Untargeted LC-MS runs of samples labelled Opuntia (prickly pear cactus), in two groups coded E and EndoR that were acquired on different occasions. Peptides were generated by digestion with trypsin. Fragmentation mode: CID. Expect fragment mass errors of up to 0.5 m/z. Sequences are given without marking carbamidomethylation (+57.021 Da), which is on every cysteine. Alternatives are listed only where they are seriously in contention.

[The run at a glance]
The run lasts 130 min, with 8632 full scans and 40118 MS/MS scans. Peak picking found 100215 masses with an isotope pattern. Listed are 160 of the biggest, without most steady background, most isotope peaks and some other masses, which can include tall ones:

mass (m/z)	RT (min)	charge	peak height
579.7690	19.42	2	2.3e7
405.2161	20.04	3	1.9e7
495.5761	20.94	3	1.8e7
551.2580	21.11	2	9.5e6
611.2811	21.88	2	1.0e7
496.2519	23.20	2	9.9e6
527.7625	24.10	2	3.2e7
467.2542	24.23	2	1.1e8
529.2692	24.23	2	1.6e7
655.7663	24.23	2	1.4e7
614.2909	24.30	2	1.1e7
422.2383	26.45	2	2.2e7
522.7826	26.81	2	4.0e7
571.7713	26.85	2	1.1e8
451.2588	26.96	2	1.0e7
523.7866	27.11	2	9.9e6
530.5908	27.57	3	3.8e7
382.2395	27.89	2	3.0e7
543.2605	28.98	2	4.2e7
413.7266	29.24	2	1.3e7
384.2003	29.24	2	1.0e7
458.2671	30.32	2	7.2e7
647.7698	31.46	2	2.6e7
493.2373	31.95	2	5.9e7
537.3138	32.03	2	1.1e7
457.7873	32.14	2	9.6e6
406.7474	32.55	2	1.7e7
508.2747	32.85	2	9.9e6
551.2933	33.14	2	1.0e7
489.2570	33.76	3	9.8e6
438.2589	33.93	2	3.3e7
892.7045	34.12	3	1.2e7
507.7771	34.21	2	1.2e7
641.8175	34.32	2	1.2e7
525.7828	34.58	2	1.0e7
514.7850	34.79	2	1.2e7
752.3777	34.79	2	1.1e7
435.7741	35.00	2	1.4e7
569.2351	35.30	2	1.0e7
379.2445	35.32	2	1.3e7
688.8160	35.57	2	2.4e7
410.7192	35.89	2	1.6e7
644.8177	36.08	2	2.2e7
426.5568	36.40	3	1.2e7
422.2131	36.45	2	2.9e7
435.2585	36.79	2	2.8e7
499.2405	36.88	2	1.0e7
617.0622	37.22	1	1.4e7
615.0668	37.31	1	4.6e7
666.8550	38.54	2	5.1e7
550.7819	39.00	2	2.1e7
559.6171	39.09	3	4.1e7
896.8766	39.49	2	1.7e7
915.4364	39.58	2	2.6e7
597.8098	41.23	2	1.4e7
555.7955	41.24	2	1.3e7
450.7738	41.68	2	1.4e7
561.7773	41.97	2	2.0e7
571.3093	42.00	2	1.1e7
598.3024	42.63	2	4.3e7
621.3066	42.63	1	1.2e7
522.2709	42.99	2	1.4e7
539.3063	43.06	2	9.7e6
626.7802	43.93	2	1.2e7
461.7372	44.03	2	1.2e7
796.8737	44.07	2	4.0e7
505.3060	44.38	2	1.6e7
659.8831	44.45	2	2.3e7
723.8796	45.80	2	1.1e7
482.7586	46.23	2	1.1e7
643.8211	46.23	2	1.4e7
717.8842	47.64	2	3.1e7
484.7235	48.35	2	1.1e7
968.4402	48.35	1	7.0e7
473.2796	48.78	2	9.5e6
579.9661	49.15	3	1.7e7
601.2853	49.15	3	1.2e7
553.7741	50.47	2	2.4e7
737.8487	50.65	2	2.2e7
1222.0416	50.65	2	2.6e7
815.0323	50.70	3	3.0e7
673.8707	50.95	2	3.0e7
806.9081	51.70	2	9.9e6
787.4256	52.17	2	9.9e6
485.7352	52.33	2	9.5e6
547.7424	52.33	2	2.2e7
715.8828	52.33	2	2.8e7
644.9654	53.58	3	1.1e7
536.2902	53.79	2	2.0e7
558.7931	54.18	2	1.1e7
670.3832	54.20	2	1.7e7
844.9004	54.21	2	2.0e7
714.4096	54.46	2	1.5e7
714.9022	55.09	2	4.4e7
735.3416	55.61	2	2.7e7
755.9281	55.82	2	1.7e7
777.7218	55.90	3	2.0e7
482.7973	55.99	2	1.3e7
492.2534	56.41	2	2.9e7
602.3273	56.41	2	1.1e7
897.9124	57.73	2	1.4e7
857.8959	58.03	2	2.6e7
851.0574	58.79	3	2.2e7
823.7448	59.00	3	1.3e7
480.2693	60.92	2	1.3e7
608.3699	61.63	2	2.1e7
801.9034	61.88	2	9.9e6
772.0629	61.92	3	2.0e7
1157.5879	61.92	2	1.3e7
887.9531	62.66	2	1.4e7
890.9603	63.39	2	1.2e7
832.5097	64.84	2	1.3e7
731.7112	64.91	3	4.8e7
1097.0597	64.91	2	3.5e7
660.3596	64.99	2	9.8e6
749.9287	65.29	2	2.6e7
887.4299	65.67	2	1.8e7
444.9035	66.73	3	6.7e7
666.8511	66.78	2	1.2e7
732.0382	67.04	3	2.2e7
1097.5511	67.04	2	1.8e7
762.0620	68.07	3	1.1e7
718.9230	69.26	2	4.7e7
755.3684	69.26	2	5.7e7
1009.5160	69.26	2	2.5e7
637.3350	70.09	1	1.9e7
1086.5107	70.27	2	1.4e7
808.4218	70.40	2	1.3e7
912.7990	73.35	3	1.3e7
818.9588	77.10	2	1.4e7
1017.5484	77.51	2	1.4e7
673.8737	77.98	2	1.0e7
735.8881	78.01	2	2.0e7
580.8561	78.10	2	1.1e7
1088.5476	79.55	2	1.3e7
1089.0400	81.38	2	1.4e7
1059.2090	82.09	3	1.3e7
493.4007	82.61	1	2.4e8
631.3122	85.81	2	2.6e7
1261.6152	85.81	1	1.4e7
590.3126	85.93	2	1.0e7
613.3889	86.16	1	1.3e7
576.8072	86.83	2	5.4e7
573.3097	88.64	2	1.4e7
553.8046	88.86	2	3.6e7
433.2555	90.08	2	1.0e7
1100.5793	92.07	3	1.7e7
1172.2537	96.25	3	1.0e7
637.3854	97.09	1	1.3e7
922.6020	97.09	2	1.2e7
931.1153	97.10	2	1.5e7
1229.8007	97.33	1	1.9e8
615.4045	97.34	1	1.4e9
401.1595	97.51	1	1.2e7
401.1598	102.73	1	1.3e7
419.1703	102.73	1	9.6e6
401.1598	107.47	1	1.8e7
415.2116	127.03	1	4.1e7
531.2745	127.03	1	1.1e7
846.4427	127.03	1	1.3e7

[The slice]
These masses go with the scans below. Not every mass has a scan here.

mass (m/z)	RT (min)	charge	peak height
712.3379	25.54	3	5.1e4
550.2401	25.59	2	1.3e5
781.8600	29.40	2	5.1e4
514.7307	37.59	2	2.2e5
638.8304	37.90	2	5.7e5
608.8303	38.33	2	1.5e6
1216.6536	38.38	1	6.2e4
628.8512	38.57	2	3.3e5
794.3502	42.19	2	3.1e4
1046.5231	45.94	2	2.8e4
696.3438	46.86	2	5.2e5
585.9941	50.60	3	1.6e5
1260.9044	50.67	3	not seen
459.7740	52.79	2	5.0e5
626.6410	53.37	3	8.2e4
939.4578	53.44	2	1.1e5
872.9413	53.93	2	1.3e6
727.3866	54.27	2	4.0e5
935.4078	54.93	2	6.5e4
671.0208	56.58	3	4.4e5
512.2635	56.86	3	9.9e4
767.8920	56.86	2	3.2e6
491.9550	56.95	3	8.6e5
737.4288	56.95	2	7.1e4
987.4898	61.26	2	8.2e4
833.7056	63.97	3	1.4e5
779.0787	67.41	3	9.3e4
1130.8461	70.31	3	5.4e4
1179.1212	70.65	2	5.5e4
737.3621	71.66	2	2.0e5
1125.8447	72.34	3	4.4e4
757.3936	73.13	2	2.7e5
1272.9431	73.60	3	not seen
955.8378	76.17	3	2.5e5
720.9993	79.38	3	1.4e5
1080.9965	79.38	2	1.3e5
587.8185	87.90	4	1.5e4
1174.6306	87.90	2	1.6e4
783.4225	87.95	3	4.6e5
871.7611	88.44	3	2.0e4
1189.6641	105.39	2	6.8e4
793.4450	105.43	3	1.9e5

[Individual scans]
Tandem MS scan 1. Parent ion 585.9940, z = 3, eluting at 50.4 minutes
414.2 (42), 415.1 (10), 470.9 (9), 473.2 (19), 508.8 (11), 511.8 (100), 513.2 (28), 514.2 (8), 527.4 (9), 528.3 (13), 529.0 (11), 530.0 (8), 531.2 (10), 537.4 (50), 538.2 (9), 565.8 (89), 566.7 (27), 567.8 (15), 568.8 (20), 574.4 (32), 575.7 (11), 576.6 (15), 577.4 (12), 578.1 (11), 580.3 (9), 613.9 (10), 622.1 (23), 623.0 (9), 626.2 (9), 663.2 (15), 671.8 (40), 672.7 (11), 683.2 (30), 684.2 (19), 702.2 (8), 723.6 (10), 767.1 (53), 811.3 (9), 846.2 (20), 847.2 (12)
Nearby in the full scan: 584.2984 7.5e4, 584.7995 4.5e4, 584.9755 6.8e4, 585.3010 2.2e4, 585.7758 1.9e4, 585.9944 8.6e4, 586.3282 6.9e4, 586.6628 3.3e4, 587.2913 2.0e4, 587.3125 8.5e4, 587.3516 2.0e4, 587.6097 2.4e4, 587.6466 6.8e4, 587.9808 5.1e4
Top candidate: KM[Oxidation]VDVLNEQGIVPGIK (90%)
Annotation: 414.2 = y4 | 513.2 = y5 | 626.2 = y6 | 683.2 = y7 | 811.3 = y8 | 470.9 = y9++ | 702.2 = b6 | 537.4 = b9++ | 565.8 = b10++ | 622.1 = b11++ | 671.8 = b12++ | 415.1 = y4 13C | 514.2 = y5 13C

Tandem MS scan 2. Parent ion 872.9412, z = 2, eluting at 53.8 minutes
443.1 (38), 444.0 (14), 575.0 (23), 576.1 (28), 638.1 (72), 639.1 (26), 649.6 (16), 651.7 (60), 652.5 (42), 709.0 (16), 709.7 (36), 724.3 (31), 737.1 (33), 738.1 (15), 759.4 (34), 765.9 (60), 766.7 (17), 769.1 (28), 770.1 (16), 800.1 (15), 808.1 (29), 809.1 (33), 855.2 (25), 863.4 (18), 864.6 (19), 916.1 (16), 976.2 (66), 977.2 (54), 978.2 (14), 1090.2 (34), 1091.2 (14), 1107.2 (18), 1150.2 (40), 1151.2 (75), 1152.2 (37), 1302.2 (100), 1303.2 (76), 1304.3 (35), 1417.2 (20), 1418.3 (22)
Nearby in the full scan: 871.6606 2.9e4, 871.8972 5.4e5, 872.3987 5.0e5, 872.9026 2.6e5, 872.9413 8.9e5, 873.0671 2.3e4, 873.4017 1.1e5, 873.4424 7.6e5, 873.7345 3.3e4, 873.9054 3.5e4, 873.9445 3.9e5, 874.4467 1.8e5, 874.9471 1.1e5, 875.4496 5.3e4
Top candidate: ITIDPDNPAAVEQYAK (99%)
Annotation: 638.1 = y5 | 737.1 = y6 | 808.1 = y7 | 976.2 = y9 | 1090.2 = y10 | 1302.2 = y12 | 651.7 = y12++ | 709.7 = y13++ | 765.9 = y14++ | 443.1 = b4 | 769.1 = b7 | 1107.2 = b11 | 444.0 = b4 13C | 639.1 = y5 13C | 738.1 = y6 13C | 770.1 = b7 13C | 1091.2 = y10 13C | 1303.2 = y12 13C

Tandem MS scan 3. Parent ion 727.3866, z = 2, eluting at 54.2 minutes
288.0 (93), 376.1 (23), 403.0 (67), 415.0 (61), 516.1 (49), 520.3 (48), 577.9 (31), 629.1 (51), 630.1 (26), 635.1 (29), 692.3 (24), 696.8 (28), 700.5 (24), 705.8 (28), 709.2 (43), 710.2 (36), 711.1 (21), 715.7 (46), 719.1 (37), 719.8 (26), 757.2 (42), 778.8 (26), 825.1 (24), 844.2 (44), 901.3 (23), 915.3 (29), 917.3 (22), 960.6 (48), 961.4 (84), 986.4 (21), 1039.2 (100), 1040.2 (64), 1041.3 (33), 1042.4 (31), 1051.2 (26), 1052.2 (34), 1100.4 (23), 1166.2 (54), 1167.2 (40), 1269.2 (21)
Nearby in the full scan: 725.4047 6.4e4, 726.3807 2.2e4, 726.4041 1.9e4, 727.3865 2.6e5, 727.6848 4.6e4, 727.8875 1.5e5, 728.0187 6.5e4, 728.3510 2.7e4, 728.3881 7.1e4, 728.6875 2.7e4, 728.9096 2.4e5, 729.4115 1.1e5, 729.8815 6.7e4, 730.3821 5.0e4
Top candidate: LADDPNAQLLDIR (99%)
Annotation: 288.0 = y2 | 403.0 = y3 | 516.1 = y4 | 629.1 = y5 | 757.2 = y6 | 1039.2 = y9 | 520.3 = y9++ | 577.9 = y10++ | 1269.2 = y11 | 635.1 = y11++ | 415.0 = b4 | 696.8 = b7 | 825.1 = b8 | 1051.2 = b10 | 1166.2 = b11 | 630.1 = y5 13C | 1040.2 = y9 13C | 1167.2 = b11 13C

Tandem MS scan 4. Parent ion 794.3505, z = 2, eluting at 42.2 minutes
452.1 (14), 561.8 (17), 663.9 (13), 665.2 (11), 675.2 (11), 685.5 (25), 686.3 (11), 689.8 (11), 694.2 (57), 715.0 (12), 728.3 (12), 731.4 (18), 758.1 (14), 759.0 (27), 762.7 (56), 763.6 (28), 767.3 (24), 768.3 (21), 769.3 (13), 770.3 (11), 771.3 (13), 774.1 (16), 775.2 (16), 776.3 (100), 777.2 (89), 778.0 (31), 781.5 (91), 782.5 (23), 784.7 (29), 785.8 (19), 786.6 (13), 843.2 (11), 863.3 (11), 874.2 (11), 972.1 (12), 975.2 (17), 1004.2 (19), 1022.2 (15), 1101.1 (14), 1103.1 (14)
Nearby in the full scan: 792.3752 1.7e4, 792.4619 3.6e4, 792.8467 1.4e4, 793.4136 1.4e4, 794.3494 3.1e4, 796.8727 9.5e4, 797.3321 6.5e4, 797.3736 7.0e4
Top candidate: SIQSAEEEDFNYR (90%)
Annotation: 452.1 = y3 | 843.2 = y6 | 694.2 = y11++ | 728.3 = b7-NH3

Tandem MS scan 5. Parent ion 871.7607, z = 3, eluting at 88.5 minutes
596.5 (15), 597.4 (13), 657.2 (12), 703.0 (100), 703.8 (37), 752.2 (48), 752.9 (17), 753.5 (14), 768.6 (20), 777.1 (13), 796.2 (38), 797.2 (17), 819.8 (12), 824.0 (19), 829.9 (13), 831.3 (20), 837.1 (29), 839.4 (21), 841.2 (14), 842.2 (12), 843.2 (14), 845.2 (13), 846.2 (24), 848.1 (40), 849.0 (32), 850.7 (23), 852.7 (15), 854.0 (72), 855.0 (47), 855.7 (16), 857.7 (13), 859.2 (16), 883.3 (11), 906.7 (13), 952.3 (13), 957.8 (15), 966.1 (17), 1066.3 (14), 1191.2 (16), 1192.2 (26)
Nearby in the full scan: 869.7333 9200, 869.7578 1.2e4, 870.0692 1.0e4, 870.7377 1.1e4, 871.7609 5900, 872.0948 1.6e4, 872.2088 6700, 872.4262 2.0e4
Top candidate: SSYVSSDILASVPDPGAMAAAVWYR (90%)
Annotation: 703.0 = y13++ | 752.2 = y14++ | 796.2 = y15++ | 831.3 = y16++ | 839.4 = b8 | 952.3 = b9 | 824.0 = b17++

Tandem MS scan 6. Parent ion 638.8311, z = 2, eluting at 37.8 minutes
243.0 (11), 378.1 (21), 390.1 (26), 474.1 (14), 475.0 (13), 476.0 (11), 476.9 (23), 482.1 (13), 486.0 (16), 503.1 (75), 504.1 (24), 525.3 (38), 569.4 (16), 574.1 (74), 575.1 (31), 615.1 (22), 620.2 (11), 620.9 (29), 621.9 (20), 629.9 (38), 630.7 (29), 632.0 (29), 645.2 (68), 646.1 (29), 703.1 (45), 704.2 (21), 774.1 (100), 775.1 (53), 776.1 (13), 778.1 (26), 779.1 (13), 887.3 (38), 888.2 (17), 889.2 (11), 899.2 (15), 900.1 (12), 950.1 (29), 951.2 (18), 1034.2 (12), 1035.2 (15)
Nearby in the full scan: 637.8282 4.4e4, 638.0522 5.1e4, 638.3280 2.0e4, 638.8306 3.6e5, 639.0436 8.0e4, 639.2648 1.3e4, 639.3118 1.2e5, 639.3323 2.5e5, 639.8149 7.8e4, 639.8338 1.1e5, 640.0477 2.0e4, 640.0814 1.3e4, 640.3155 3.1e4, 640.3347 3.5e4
Top candidate: GGQFLEAPVSGSK (99%)
Annotation: 378.1 = y4 | 476.9 = y5 | 574.1 = y6 | 645.2 = y7 | 774.1 = y8 | 887.3 = y9 | 1034.2 = y10 | 243.0 = b3 | 390.1 = b4 | 503.1 = b5 | 632.0 = b6 | 703.1 = b7 | 899.2 = b9 | 486.0 = b5-NH3 | 615.1 = b6-NH3 | 629.9 = p-H2O++ | 504.1 = b5 13C | 575.1 = y6 13C | 646.1 = y7 13C | 704.2 = b7 13C | 775.1 = y8 13C | 888.2 = y9 13C

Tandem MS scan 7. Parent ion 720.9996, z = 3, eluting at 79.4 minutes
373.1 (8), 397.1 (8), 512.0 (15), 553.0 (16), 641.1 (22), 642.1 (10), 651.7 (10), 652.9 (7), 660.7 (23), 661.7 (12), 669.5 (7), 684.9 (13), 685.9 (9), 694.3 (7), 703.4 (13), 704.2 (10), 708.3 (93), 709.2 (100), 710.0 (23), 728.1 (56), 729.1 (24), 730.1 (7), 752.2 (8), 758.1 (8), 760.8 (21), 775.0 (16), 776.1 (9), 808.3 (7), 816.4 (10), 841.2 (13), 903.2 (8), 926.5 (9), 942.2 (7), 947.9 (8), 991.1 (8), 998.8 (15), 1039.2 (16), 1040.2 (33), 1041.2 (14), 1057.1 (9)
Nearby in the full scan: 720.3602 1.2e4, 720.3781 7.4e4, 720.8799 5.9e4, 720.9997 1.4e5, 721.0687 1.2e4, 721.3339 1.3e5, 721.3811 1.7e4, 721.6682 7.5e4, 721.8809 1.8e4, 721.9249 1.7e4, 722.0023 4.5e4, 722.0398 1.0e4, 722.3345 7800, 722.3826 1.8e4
Top candidate: QAFDEAISELDTLSEDSYK (99%)
Annotation: 397.1 = y3 | 512.0 = y4 | 641.1 = y5 | 728.1 = y6 | 841.2 = y7 | 942.2 = y8 | 1057.1 = y9 | 553.0 = b10++ | 660.7 = b12++ | 760.8 = b14++ | 926.5 = b17++ | 1040.2 = y9-NH3 | 684.9 = y12-H2O++ | 758.1 = b7-NH3 | 651.7 = b12-H2O++ | 708.3 = b13-H2O++ | 816.4 = b15-H2O++ | 998.8 = b18-H2O++ | 642.1 = y5 13C | 729.1 = y6 13C | 1041.2 = y9-NH3 13C

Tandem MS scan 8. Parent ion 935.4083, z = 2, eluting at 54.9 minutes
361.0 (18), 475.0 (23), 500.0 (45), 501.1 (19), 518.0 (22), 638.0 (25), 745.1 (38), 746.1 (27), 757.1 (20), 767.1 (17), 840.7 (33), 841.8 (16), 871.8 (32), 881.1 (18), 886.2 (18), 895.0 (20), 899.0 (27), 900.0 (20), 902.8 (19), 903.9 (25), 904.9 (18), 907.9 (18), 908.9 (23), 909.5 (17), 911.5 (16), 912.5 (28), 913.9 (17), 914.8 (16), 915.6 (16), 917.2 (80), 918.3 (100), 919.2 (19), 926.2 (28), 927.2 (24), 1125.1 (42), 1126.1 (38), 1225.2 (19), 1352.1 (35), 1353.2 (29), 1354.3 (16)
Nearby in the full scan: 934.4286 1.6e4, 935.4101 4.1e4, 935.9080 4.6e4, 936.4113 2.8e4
Top candidate: [Acetyl]-M[Oxidation]QTVQVDEDQYNWR (99%)
Annotation: 361.0 = y2 | 475.0 = y3 | 638.0 = y4 | 881.1 = y6 | 1125.1 = y8 | 840.7 = y13++ | 518.0 = b4 | 745.1 = b6 | 500.0 = b4-H2O | 926.2 = p-H2O++ | 501.1 = b4-H2O 13C | 1126.1 = y8 13C

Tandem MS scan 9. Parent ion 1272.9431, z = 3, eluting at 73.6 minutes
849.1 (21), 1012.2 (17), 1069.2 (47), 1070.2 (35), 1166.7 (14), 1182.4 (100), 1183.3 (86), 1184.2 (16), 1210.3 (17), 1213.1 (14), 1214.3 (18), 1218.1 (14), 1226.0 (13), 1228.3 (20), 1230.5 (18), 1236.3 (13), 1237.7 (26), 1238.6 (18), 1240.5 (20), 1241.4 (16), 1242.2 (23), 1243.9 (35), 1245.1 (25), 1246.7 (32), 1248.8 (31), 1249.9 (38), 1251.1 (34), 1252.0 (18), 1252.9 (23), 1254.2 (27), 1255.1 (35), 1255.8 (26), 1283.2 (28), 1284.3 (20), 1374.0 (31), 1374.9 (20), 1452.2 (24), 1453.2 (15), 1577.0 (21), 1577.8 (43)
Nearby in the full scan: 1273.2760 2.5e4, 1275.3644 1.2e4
Top candidate: FLETGDPQYSWQPPKDEWQSITLGYTSGTTASPK picked at isotope +1 (85%)
Annotation: 849.1 = y9 | 1012.2 = y10 | 1069.2 = y11 | 1283.2 = y13 | 1246.7 = y23++ | 1577.0 = y28++ | 1452.2 = b12 | 1166.7 = b19++ | 1210.3 = b20++ | 1374.0 = b23++ | 1577.8 = b27++ | 1182.4 = y12 or y22++ | 1070.2 = y11 13C | 1284.3 = y13 13C | 1453.2 = b12 13C

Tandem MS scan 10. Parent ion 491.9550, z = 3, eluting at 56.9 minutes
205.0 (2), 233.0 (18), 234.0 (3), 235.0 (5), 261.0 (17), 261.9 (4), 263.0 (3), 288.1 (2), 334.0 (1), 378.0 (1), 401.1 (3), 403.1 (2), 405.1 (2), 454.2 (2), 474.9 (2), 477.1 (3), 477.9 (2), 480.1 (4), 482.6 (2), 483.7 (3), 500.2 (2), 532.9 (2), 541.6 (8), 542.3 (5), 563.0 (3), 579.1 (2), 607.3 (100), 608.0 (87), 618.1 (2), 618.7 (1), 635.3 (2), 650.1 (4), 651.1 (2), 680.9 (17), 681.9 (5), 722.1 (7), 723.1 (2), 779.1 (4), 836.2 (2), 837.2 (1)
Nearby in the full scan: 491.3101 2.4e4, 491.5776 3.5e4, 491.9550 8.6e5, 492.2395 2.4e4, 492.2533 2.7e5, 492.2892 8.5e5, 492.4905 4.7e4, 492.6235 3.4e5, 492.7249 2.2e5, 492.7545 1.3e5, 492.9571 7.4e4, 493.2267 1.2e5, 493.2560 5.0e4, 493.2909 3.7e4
Top candidate: LFMEKPEVVLLR (99%)
Annotation: 607.3 = y10++ | 680.9 = y11++ | 261.0 = b2 | 233.0 = a2

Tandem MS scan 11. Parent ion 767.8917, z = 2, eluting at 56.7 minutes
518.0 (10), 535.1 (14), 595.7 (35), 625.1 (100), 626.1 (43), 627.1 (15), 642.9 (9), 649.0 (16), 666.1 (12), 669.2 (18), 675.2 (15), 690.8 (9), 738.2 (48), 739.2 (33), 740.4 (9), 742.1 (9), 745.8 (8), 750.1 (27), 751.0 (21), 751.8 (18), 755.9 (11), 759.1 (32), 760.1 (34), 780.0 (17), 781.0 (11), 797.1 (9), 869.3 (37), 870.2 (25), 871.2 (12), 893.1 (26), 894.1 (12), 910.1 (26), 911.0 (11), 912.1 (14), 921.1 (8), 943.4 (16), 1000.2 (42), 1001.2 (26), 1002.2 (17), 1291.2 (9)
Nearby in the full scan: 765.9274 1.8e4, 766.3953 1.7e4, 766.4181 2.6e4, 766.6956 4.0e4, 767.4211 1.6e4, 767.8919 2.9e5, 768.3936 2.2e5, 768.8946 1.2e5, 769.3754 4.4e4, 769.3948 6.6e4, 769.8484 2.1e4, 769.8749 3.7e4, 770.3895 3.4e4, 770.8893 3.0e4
Top candidate: LGSNYMMLPVNAPK (90%)
Annotation: 625.1 = y6 | 738.2 = y7 | 869.3 = y8 | 1000.2 = y9 | 535.1 = b5 | 666.1 = b6 | 797.1 = b7 | 910.1 = b8 | 518.0 = b5-NH3 | 649.0 = b6-NH3 | 780.0 = b7-NH3 | 893.1 = b8-NH3 | 759.1 = p-H2O++ | 626.1 = y6 13C | 870.2 = y8 13C | 894.1 = b8-NH3 13C | 911.0 = b8 13C | 1001.2 = y9 13C

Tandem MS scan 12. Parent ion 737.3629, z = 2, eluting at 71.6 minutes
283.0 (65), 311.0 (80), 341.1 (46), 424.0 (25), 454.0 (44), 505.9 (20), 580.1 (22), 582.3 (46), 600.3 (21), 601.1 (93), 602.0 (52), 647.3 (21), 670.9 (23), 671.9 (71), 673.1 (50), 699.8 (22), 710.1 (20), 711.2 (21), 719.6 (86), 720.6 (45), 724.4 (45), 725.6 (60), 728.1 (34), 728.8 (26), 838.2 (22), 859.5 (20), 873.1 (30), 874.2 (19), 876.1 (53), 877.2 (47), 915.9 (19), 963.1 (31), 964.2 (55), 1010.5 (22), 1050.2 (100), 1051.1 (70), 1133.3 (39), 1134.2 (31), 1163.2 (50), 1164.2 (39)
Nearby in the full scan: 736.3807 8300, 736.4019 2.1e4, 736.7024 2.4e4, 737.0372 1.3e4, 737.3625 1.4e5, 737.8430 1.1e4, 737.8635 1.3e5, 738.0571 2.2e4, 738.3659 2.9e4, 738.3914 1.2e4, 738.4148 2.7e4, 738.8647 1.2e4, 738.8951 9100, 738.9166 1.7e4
Top candidate: YFISSGFAFIHAN (99%)
Annotation: 341.1 = y3 | 454.0 = y4 | 601.1 = y5 | 671.9 = y6 | 876.1 = y8 | 963.1 = y9 | 1050.2 = y10 | 1163.2 = y11 | 582.3 = y11++ | 311.0 = b2 | 424.0 = b3 | 873.1 = b8 | 1133.3 = b10 | 580.1 = b5-H2O | 283.0 = a2 | 728.1 = p-H2O++ | 874.2 = b8 13C | 1051.1 = y10 13C | 1134.2 = b10 13C | 1164.2 = y11 13C

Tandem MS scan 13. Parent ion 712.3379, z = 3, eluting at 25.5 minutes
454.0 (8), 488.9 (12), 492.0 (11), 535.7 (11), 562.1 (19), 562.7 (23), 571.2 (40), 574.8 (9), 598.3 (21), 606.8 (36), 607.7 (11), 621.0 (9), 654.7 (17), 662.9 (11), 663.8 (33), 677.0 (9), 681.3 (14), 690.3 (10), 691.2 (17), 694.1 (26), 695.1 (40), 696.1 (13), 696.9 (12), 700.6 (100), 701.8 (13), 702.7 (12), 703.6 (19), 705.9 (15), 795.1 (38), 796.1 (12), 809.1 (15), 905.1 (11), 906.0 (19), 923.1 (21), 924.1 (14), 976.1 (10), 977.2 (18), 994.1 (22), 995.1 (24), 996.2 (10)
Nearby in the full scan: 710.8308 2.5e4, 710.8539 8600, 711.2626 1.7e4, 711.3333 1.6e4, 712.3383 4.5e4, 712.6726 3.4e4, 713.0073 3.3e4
Top candidate: KPVTEVEGETAANTSEDTEK (99%)
Annotation: 492.0 = y4 | 621.0 = y5 | 809.1 = y7 | 923.1 = y8 | 994.1 = y9 | 535.7 = b10++ | 571.2 = b11++ | 606.8 = b12++ | 663.8 = b13++ | 977.2 = y9-NH3 | 906.0 = y17++ or y8-NH3 | 924.1 = y8 13C

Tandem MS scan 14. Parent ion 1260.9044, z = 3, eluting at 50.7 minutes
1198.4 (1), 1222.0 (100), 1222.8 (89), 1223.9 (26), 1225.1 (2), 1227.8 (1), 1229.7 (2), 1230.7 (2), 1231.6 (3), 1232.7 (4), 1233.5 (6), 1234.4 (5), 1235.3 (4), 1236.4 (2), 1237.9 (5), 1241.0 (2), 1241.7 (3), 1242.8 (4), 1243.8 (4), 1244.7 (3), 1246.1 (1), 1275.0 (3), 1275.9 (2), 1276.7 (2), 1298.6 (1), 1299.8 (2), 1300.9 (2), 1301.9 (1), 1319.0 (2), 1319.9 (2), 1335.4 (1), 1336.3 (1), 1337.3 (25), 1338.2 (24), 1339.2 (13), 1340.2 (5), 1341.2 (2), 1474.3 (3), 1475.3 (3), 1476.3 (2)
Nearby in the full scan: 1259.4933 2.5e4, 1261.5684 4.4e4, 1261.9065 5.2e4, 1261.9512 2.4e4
Top candidate: none found

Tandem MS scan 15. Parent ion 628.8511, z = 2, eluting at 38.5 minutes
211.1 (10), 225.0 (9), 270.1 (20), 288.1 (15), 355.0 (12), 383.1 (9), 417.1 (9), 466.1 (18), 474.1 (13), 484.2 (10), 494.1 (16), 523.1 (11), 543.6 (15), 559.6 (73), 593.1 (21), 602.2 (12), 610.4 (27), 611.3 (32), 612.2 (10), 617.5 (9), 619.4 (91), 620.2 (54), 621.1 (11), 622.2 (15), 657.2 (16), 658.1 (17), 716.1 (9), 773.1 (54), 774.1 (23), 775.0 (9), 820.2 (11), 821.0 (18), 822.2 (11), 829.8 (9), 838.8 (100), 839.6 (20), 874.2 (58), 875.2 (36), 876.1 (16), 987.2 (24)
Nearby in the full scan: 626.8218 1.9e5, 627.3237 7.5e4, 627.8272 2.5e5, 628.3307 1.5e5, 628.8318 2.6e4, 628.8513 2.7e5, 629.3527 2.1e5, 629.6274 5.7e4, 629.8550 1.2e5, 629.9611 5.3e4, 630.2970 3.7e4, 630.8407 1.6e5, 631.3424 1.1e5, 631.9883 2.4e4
Top candidate: IGVLTGNQGEIR (99%)
Annotation: 288.1 = y2 | 417.1 = y3 | 474.1 = y4 | 602.2 = y5 | 716.1 = y6 | 773.1 = y7 | 874.2 = y8 | 987.2 = y9 | 494.1 = y9++ | 543.6 = y10++ | 270.1 = b3 | 383.1 = b4 | 484.2 = b5 | 466.1 = b5-H2O | 523.1 = b6-H2O | 355.0 = a4 | 619.4 = p-H2O++ | 774.1 = y7 13C | 875.2 = y8 13C

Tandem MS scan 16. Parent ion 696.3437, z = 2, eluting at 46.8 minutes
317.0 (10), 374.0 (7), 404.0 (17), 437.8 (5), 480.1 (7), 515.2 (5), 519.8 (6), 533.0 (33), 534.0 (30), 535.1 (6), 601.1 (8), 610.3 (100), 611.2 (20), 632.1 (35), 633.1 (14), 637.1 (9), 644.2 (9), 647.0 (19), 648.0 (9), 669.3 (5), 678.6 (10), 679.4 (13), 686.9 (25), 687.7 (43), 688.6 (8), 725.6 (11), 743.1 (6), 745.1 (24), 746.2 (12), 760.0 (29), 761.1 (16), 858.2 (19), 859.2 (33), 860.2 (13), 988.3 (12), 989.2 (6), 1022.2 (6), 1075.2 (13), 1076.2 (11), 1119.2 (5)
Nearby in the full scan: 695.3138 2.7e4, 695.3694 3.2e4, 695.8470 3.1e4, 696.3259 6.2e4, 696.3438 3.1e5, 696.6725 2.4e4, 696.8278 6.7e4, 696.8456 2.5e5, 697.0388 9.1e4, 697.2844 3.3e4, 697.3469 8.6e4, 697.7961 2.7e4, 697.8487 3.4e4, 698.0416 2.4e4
Top candidate: GDPTYLIVENDR (99%)
Annotation: 404.0 = y3 | 533.0 = y4 | 632.1 = y5 | 745.1 = y6 | 858.2 = y7 | 610.3 = y10++ | 534.0 = b5 | 647.0 = b6 | 859.2 = b8 | 988.3 = b9 | 601.1 = y10-H2O++ | 743.1 = b7-NH3 | 535.1 = b5 13C | 633.1 = y5 13C | 648.0 = b6 13C | 746.2 = y6 13C | 860.2 = b8 13C | 989.2 = b9 13C

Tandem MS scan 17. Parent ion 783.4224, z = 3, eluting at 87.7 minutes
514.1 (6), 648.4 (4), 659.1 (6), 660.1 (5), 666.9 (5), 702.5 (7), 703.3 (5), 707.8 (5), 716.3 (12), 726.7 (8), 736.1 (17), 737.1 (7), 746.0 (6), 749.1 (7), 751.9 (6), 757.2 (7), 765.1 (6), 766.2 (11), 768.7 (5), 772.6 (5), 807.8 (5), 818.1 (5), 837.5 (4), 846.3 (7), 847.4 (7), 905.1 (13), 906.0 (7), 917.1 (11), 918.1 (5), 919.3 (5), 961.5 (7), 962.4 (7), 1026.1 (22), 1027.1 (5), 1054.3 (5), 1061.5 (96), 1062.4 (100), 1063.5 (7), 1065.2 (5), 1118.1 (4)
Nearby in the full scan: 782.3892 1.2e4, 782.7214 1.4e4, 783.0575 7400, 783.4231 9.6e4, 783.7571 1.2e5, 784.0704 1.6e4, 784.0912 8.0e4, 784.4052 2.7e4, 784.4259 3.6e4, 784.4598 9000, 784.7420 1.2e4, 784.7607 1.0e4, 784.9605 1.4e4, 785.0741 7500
Top candidate: LIAELNEILAHDVVDEAGLWK (99%)
Annotation: 917.1 = y8 | 905.1 = y16++ | 961.5 = y17++ | 1026.1 = y18++ | 1061.5 = y19++ | 1118.1 = y20++ | 666.9 = b12++ | 716.3 = b13++ | 766.2 = b14++ | 918.1 = y8 13C

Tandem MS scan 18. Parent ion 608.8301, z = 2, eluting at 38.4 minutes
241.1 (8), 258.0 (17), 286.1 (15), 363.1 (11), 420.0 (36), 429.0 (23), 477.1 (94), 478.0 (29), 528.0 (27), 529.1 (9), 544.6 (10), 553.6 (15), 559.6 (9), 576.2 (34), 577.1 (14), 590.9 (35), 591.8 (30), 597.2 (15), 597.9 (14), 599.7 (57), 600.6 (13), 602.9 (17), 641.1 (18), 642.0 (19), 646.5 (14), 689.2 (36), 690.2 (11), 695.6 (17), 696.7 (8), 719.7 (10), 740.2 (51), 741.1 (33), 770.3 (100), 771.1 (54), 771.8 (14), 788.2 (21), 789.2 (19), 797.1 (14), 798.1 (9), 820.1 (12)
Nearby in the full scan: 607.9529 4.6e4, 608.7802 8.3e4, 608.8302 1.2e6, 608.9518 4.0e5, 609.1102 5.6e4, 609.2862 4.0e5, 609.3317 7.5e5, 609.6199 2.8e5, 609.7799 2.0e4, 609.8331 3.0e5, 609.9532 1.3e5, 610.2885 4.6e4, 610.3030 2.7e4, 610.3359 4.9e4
Top candidate: VDDVVLVGGSTR (99%)
Annotation: 363.1 = y3 | 420.0 = y4 | 477.1 = y5 | 576.2 = y6 | 689.2 = y7 | 788.2 = y8 | 429.0 = b4 | 528.0 = b5 | 641.1 = b6 | 740.2 = b7 | 797.1 = b8 | 258.0 = y2-H2O | 599.7 = p-H2O++ | 478.0 = y5 13C | 529.1 = b5 13C | 577.1 = y6 13C | 690.2 = y7 13C | 798.1 = b8 13C

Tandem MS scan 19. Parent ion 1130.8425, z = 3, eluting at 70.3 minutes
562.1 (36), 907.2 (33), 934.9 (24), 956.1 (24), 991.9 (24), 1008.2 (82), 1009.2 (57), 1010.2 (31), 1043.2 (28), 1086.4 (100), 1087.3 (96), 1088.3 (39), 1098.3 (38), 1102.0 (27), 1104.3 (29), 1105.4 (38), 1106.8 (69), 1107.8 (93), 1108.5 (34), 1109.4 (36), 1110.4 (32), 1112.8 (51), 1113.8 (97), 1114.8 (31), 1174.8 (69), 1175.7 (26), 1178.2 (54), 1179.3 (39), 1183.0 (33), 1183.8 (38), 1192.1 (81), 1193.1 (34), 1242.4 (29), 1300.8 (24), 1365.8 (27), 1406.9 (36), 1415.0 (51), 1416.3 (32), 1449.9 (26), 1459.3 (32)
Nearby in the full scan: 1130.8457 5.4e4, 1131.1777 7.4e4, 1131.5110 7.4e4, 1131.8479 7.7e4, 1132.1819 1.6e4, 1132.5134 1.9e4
Top candidate: IHYM[Oxidation]APNIYCCGAGTAADTEAVTDMVSSQLK (90%)
Annotation: 562.1 = y5 | 907.2 = y8 | 1008.2 = y9 | 1178.2 = y11 | 956.1 = b8 | 991.9 = b18++ | 1106.8 = b20++ | 1192.1 = b22++ | 1242.4 = b23++ | 1365.8 = b25++ | 1415.0 = b26++ | 1449.9 = b27-NH3++ or b27-H2O++ | 1009.2 = y9 13C | 1179.3 = y11 13C

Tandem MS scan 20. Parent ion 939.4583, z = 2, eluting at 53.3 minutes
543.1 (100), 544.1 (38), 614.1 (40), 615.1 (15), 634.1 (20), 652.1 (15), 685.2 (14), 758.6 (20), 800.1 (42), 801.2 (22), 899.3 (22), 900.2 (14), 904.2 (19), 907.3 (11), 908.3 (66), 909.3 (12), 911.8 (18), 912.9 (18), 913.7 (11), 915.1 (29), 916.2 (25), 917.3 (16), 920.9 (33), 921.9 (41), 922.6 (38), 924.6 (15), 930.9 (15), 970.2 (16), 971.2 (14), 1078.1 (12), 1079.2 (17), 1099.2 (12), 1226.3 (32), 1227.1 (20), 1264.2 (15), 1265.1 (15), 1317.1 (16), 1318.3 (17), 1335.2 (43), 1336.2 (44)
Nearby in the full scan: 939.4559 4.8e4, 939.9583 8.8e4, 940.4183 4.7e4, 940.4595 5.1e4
Top candidate: GCYATVQQAVDAAPEGLK (90%)
Annotation: 543.1 = y5 | 614.1 = y6 | 685.2 = y7 | 800.1 = y8 | 899.3 = y9 | 970.2 = y10 | 1226.3 = y12 | 652.1 = b6 | 908.3 = b8 | 1078.1 = b10 | 1264.2 = b12 | 1335.2 = b13 | 634.1 = b6-H2O | 1318.3 = b13-NH3 | 544.1 = y5 13C | 615.1 = y6 13C | 801.2 = y8 13C | 900.2 = y9 13C | 909.3 = b8 13C | 1227.1 = y12 13C | 1265.1 = b12 13C | 1336.2 = b13 13C

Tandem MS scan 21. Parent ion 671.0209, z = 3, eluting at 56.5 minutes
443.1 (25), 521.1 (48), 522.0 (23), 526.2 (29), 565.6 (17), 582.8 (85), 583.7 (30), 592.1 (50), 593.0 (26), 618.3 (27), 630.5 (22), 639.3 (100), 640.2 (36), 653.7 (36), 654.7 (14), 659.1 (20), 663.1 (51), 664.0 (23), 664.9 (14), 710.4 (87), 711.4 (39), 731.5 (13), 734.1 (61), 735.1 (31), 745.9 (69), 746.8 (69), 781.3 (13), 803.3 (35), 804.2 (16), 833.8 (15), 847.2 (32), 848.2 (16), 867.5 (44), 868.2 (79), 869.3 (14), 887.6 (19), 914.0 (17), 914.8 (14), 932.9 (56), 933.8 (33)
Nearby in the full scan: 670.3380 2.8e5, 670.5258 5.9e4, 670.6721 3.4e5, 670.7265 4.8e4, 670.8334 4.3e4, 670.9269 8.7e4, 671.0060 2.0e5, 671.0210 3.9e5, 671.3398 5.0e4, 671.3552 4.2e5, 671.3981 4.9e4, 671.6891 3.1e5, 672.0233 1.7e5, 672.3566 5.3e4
Top candidate: AIASICHGQLILAAADCVK (99%)
Annotation: 521.1 = y4 | 592.1 = y5 | 663.1 = y6 | 734.1 = y7 | 847.2 = y8 | 914.0 = y17++ | 526.2 = b10++ | 582.8 = b11++ | 639.3 = b12++ | 710.4 = b14++ | 745.9 = b15++ | 803.3 = b16++ | 932.9 = b18++ | 522.0 = y4 13C | 593.0 = y5 13C | 664.0 = y6 13C | 735.1 = y7 13C | 848.2 = y8 13C

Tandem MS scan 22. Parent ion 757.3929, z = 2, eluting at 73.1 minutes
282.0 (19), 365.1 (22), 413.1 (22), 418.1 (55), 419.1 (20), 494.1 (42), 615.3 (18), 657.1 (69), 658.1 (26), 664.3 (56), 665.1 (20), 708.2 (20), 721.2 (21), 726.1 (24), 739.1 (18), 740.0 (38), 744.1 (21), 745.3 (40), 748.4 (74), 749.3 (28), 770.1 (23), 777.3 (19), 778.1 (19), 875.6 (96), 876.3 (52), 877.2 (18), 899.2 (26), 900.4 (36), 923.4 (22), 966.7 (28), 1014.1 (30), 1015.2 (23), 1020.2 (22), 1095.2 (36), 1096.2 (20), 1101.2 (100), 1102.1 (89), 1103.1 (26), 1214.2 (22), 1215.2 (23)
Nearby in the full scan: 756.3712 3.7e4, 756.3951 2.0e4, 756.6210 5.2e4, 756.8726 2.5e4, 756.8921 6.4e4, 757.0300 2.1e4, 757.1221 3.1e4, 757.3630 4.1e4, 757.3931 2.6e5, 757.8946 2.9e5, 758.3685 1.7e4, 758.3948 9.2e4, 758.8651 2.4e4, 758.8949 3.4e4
Top candidate: VSLLSDELYEFAK (99%)
Annotation: 365.1 = y3 | 494.1 = y4 | 657.1 = y5 | 770.1 = y6 | 899.2 = y7 | 1014.1 = y8 | 1101.2 = y9 | 664.3 = y11++ | 413.1 = b4 | 744.1 = b7 | 1020.2 = b9 | 282.0 = b3-H2O | 726.1 = b7-H2O | 748.4 = p-H2O++ | 658.1 = y5 13C | 1015.2 = y8 13C

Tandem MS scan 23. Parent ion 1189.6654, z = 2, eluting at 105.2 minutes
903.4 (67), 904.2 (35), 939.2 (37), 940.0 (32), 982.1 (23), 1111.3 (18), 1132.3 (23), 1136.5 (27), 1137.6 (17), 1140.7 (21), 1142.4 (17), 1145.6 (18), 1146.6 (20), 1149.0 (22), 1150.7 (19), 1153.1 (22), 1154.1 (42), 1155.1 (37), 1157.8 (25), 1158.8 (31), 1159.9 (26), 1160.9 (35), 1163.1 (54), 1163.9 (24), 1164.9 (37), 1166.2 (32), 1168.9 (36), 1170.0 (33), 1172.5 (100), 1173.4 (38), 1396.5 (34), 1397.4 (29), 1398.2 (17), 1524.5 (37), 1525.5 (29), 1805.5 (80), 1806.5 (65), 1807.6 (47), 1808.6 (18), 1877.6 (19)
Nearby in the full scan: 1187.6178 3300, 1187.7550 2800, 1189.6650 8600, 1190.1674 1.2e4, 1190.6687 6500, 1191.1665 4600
Top candidate: DADSIAPAIQGADVLIILTSAVPK (90%)
Annotation: 903.4 = y18++ | 939.2 = y19++ | 1132.3 = y23++

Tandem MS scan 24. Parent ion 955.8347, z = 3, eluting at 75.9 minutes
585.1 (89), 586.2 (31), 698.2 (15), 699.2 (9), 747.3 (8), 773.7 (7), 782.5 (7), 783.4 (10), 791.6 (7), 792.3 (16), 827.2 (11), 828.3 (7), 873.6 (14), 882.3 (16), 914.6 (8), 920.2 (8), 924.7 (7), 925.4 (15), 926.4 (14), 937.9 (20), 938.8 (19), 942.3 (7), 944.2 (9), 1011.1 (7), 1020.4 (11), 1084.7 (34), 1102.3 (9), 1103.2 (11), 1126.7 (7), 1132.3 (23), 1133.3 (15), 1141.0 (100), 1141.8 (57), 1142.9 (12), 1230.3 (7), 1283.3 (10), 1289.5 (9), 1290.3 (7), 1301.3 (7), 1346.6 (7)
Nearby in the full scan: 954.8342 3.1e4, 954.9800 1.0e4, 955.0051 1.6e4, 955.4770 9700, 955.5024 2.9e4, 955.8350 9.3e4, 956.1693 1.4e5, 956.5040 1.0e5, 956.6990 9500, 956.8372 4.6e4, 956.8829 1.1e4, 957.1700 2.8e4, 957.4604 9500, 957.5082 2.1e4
Top candidate: AFISHNLSLGDQPLAAQFQEIPAELR (90%)
Annotation: 585.1 = y5 | 698.2 = y6 | 827.2 = y7 | 1102.3 = y9 | 1230.3 = y10 | 792.3 = y14++ | 942.3 = y17++ | 1283.3 = b12 | 747.3 = b14++ | 882.3 = b17++ | 1020.4 = b19++ | 1084.7 = b20++ | 1141.0 = b21++ | 1289.5 = b24++ | 773.7 = b15-H2O++ | 586.2 = y5 13C | 699.2 = y6 13C | 828.3 = y7 13C

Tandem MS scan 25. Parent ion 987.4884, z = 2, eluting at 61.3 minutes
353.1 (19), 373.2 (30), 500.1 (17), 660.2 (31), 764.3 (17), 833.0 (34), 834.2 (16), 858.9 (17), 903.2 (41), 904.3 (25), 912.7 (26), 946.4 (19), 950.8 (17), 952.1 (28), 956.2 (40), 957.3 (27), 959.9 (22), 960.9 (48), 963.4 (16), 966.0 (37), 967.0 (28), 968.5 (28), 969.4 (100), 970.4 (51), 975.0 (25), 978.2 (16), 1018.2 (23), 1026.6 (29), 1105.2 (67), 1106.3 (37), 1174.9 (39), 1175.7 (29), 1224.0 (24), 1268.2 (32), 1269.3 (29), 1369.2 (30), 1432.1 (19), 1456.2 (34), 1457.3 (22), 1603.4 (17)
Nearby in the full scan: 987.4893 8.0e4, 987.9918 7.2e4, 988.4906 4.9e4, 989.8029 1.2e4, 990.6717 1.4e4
Top candidate: no peptide assigned

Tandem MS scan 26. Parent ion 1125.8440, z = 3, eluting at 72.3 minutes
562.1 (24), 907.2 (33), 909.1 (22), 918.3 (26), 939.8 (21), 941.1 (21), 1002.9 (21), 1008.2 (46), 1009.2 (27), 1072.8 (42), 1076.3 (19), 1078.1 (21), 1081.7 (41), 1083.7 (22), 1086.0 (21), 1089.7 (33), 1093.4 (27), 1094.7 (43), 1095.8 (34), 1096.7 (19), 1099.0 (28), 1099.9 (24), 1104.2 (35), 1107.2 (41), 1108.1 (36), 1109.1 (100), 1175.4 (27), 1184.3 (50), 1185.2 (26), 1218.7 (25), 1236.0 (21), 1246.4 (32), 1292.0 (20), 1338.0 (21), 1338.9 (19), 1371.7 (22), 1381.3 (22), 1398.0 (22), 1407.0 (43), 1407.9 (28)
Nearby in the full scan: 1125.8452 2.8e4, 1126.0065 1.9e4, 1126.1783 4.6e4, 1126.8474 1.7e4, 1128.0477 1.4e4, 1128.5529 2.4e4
Top candidate: IHYMAPNIYCCGAGTAADTEAVTDMVSSQLK picked at isotope +1 (60%)
Annotation: 562.1 = y5 | 907.2 = y8 | 1008.2 = y9 | 1107.2 = y10 | 1099.0 = b20++ | 1184.3 = b22++ | 1292.0 = b24++ | 1407.0 = b26++ | 1246.4 = b10-NH3 | 1089.7 = b20-H2O++ | 1398.0 = b26-H2O++ | 1175.4 = b22-NH3++ or b22-H2O++ | 1009.2 = y9 13C | 1108.1 = y10 13C

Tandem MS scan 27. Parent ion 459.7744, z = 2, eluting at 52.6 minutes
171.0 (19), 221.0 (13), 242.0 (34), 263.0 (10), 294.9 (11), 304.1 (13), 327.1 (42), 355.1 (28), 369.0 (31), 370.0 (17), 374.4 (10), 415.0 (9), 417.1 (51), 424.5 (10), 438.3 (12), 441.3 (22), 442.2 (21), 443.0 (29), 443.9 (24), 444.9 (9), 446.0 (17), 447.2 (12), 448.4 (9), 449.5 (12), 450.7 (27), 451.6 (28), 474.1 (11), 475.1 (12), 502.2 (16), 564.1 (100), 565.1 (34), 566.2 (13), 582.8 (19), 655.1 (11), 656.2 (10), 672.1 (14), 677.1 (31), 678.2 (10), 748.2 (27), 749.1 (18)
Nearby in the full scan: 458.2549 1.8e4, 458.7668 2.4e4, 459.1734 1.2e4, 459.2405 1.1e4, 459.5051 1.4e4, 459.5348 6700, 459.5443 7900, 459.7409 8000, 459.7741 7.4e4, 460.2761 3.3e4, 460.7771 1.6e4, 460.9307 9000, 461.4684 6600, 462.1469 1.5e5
Top candidate: LGALFLER (55%); or GLAFLLER (45%)
The fragments do not clearly separate these candidates.
Annotation (top candidate): 304.1 = y2 | 417.1 = y3 | 564.1 = y4 | 677.1 = y5 | 748.2 = y6 | 171.0 = b2 | 242.0 = b3 | 355.1 = b4 | 502.2 = b5 | 450.7 = p-H2O++ | 565.1 = y4 13C | 678.2 = y5 13C

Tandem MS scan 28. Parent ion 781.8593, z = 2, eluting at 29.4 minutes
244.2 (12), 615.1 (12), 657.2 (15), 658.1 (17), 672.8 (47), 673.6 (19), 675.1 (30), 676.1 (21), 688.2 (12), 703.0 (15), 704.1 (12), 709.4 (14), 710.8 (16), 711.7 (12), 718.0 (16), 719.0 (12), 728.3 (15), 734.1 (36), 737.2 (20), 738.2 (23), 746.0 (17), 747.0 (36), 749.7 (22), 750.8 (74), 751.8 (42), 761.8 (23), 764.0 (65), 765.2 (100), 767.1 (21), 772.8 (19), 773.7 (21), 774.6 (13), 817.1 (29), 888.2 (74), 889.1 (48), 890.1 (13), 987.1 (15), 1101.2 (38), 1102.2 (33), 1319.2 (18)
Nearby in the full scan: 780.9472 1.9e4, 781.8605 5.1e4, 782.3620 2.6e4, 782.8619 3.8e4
Top candidate: SMSGVNVANDTDQPK (99%)
Annotation: 703.0 = y6 | 817.1 = y7 | 888.2 = y8 | 987.1 = y9 | 1101.2 = y10 | 672.8 = y13++ | 738.2 = y14++ | 675.1 = b7 | 746.0 = b8 | 1319.2 = b13 | 658.1 = b7-NH3 | 772.8 = p-H2O++ | 889.1 = y8 13C | 1102.2 = y10 13C

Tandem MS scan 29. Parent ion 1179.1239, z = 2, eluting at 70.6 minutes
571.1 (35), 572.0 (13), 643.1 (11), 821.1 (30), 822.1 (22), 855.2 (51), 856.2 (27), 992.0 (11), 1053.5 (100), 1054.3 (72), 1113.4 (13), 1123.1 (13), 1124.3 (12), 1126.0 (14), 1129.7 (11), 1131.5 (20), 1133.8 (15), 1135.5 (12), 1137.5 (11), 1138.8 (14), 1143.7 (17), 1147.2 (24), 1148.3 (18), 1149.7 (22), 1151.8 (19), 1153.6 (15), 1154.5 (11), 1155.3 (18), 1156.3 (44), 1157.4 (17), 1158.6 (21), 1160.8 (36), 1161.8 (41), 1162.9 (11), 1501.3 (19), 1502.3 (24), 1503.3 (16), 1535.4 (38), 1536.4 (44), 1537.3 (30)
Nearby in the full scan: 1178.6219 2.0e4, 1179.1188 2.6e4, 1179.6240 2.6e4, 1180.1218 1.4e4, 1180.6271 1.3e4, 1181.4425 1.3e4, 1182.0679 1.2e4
Top candidate: no reliable match

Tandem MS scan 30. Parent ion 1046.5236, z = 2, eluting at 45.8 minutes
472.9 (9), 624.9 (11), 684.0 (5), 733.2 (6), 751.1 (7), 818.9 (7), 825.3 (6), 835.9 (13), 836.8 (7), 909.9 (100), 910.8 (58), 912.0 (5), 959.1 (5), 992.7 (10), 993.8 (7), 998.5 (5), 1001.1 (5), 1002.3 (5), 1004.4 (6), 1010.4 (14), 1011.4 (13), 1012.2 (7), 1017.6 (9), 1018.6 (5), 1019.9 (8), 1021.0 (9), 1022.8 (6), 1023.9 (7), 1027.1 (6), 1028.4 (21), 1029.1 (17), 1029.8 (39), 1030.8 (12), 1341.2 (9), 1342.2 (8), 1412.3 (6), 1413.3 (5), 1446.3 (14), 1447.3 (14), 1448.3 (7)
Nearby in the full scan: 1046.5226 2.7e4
Top candidate: ICPPVIAPENPGNPTTAESK (35%)
Annotation: 909.9 = y18++

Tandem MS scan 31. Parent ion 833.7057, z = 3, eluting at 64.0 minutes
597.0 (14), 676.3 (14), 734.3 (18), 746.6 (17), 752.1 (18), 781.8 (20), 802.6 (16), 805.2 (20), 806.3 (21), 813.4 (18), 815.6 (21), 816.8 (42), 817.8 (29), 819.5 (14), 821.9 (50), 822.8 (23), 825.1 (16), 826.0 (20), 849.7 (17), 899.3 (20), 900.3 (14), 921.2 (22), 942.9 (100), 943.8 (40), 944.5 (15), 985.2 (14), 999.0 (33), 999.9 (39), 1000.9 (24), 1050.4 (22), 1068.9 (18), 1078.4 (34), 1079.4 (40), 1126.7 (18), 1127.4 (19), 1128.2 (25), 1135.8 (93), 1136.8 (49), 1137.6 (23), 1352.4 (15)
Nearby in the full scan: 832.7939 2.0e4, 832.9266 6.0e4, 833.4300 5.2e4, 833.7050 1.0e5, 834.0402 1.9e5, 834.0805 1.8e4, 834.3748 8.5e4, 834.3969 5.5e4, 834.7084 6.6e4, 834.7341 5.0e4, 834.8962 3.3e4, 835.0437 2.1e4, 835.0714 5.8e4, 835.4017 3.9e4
Top candidate: DLDGTISTSFLHCDVTNETDMK (90%)
Annotation: 805.2 = y13++ | 899.3 = y15++ | 942.9 = y16++ | 999.9 = y17++ | 1050.4 = y18++ | 1078.4 = y19++ | 1135.8 = y20++ | 781.8 = b14++

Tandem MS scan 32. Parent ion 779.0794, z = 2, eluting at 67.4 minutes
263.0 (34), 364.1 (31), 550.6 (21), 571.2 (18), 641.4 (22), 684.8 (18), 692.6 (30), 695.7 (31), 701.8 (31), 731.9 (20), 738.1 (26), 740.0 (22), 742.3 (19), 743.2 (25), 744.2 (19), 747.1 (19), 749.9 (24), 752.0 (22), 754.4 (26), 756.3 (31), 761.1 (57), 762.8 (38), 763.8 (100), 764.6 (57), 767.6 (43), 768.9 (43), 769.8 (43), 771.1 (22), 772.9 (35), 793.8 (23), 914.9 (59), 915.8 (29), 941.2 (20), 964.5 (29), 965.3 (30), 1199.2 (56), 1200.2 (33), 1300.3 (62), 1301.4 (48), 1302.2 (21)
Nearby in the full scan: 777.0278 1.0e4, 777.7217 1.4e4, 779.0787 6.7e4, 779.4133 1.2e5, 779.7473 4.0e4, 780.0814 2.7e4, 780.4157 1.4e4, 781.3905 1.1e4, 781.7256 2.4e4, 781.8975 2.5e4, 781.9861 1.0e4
Top candidate: not identified

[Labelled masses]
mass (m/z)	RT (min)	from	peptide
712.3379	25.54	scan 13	KPVTEVEGETAANTSEDTEK
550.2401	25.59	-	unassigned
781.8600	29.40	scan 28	SMSGVNVANDTDQPK
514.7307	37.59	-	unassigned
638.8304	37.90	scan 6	GGQFLEAPVSGSK
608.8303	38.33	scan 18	VDDVVLVGGSTR
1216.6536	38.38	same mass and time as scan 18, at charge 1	VDDVVLVGGSTR
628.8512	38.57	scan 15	IGVLTGNQGEIR
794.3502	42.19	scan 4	SIQSAEEEDFNYR
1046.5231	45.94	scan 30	ICPPVIAPENPGNPTTAESK (only a guess)
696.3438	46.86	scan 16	GDPTYLIVENDR
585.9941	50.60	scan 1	KM[Oxidation]VDVLNEQGIVPGIK
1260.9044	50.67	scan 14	unassigned
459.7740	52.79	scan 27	LGALFLER (uncertain)
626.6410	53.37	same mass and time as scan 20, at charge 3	GCYATVQQAVDAAPEGLK
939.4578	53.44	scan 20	GCYATVQQAVDAAPEGLK
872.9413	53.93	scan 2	ITIDPDNPAAVEQYAK
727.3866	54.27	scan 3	LADDPNAQLLDIR
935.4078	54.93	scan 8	[Acetyl]-M[Oxidation]QTVQVDEDQYNWR
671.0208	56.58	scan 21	AIASICHGQLILAAADCVK
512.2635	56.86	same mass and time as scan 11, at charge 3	LGSNYMMLPVNAPK
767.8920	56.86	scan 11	LGSNYMMLPVNAPK
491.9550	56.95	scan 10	LFMEKPEVVLLR
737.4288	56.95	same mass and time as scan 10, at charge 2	LFMEKPEVVLLR
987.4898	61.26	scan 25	unassigned
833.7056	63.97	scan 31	DLDGTISTSFLHCDVTNETDMK
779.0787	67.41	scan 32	unassigned
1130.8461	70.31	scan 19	IHYM[Oxidation]APNIYCCGAGTAADTEAVTDMVSSQLK
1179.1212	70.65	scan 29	unassigned
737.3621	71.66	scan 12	YFISSGFAFIHAN
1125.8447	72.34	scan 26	IHYMAPNIYCCGAGTAADTEAVTDMVSSQLK picked at isotope +1 (uncertain)
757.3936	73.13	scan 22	VSLLSDELYEFAK
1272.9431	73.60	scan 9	FLETGDPQYSWQPPKDEWQSITLGYTSGTTASPK picked at isotope +1
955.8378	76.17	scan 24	AFISHNLSLGDQPLAAQFQEIPAELR
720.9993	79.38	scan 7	QAFDEAISELDTLSEDSYK
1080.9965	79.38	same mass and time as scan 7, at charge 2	QAFDEAISELDTLSEDSYK
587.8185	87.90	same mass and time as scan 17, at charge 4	LIAELNEILAHDVVDEAGLWK
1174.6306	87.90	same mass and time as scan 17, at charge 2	LIAELNEILAHDVVDEAGLWK
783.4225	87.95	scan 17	LIAELNEILAHDVVDEAGLWK
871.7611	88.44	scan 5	SSYVSSDILASVPDPGAMAAAVWYR
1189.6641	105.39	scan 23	DADSIAPAIQGADVLIILTSAVPK
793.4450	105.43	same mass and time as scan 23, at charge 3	DADSIAPAIQGADVLIILTSAVPK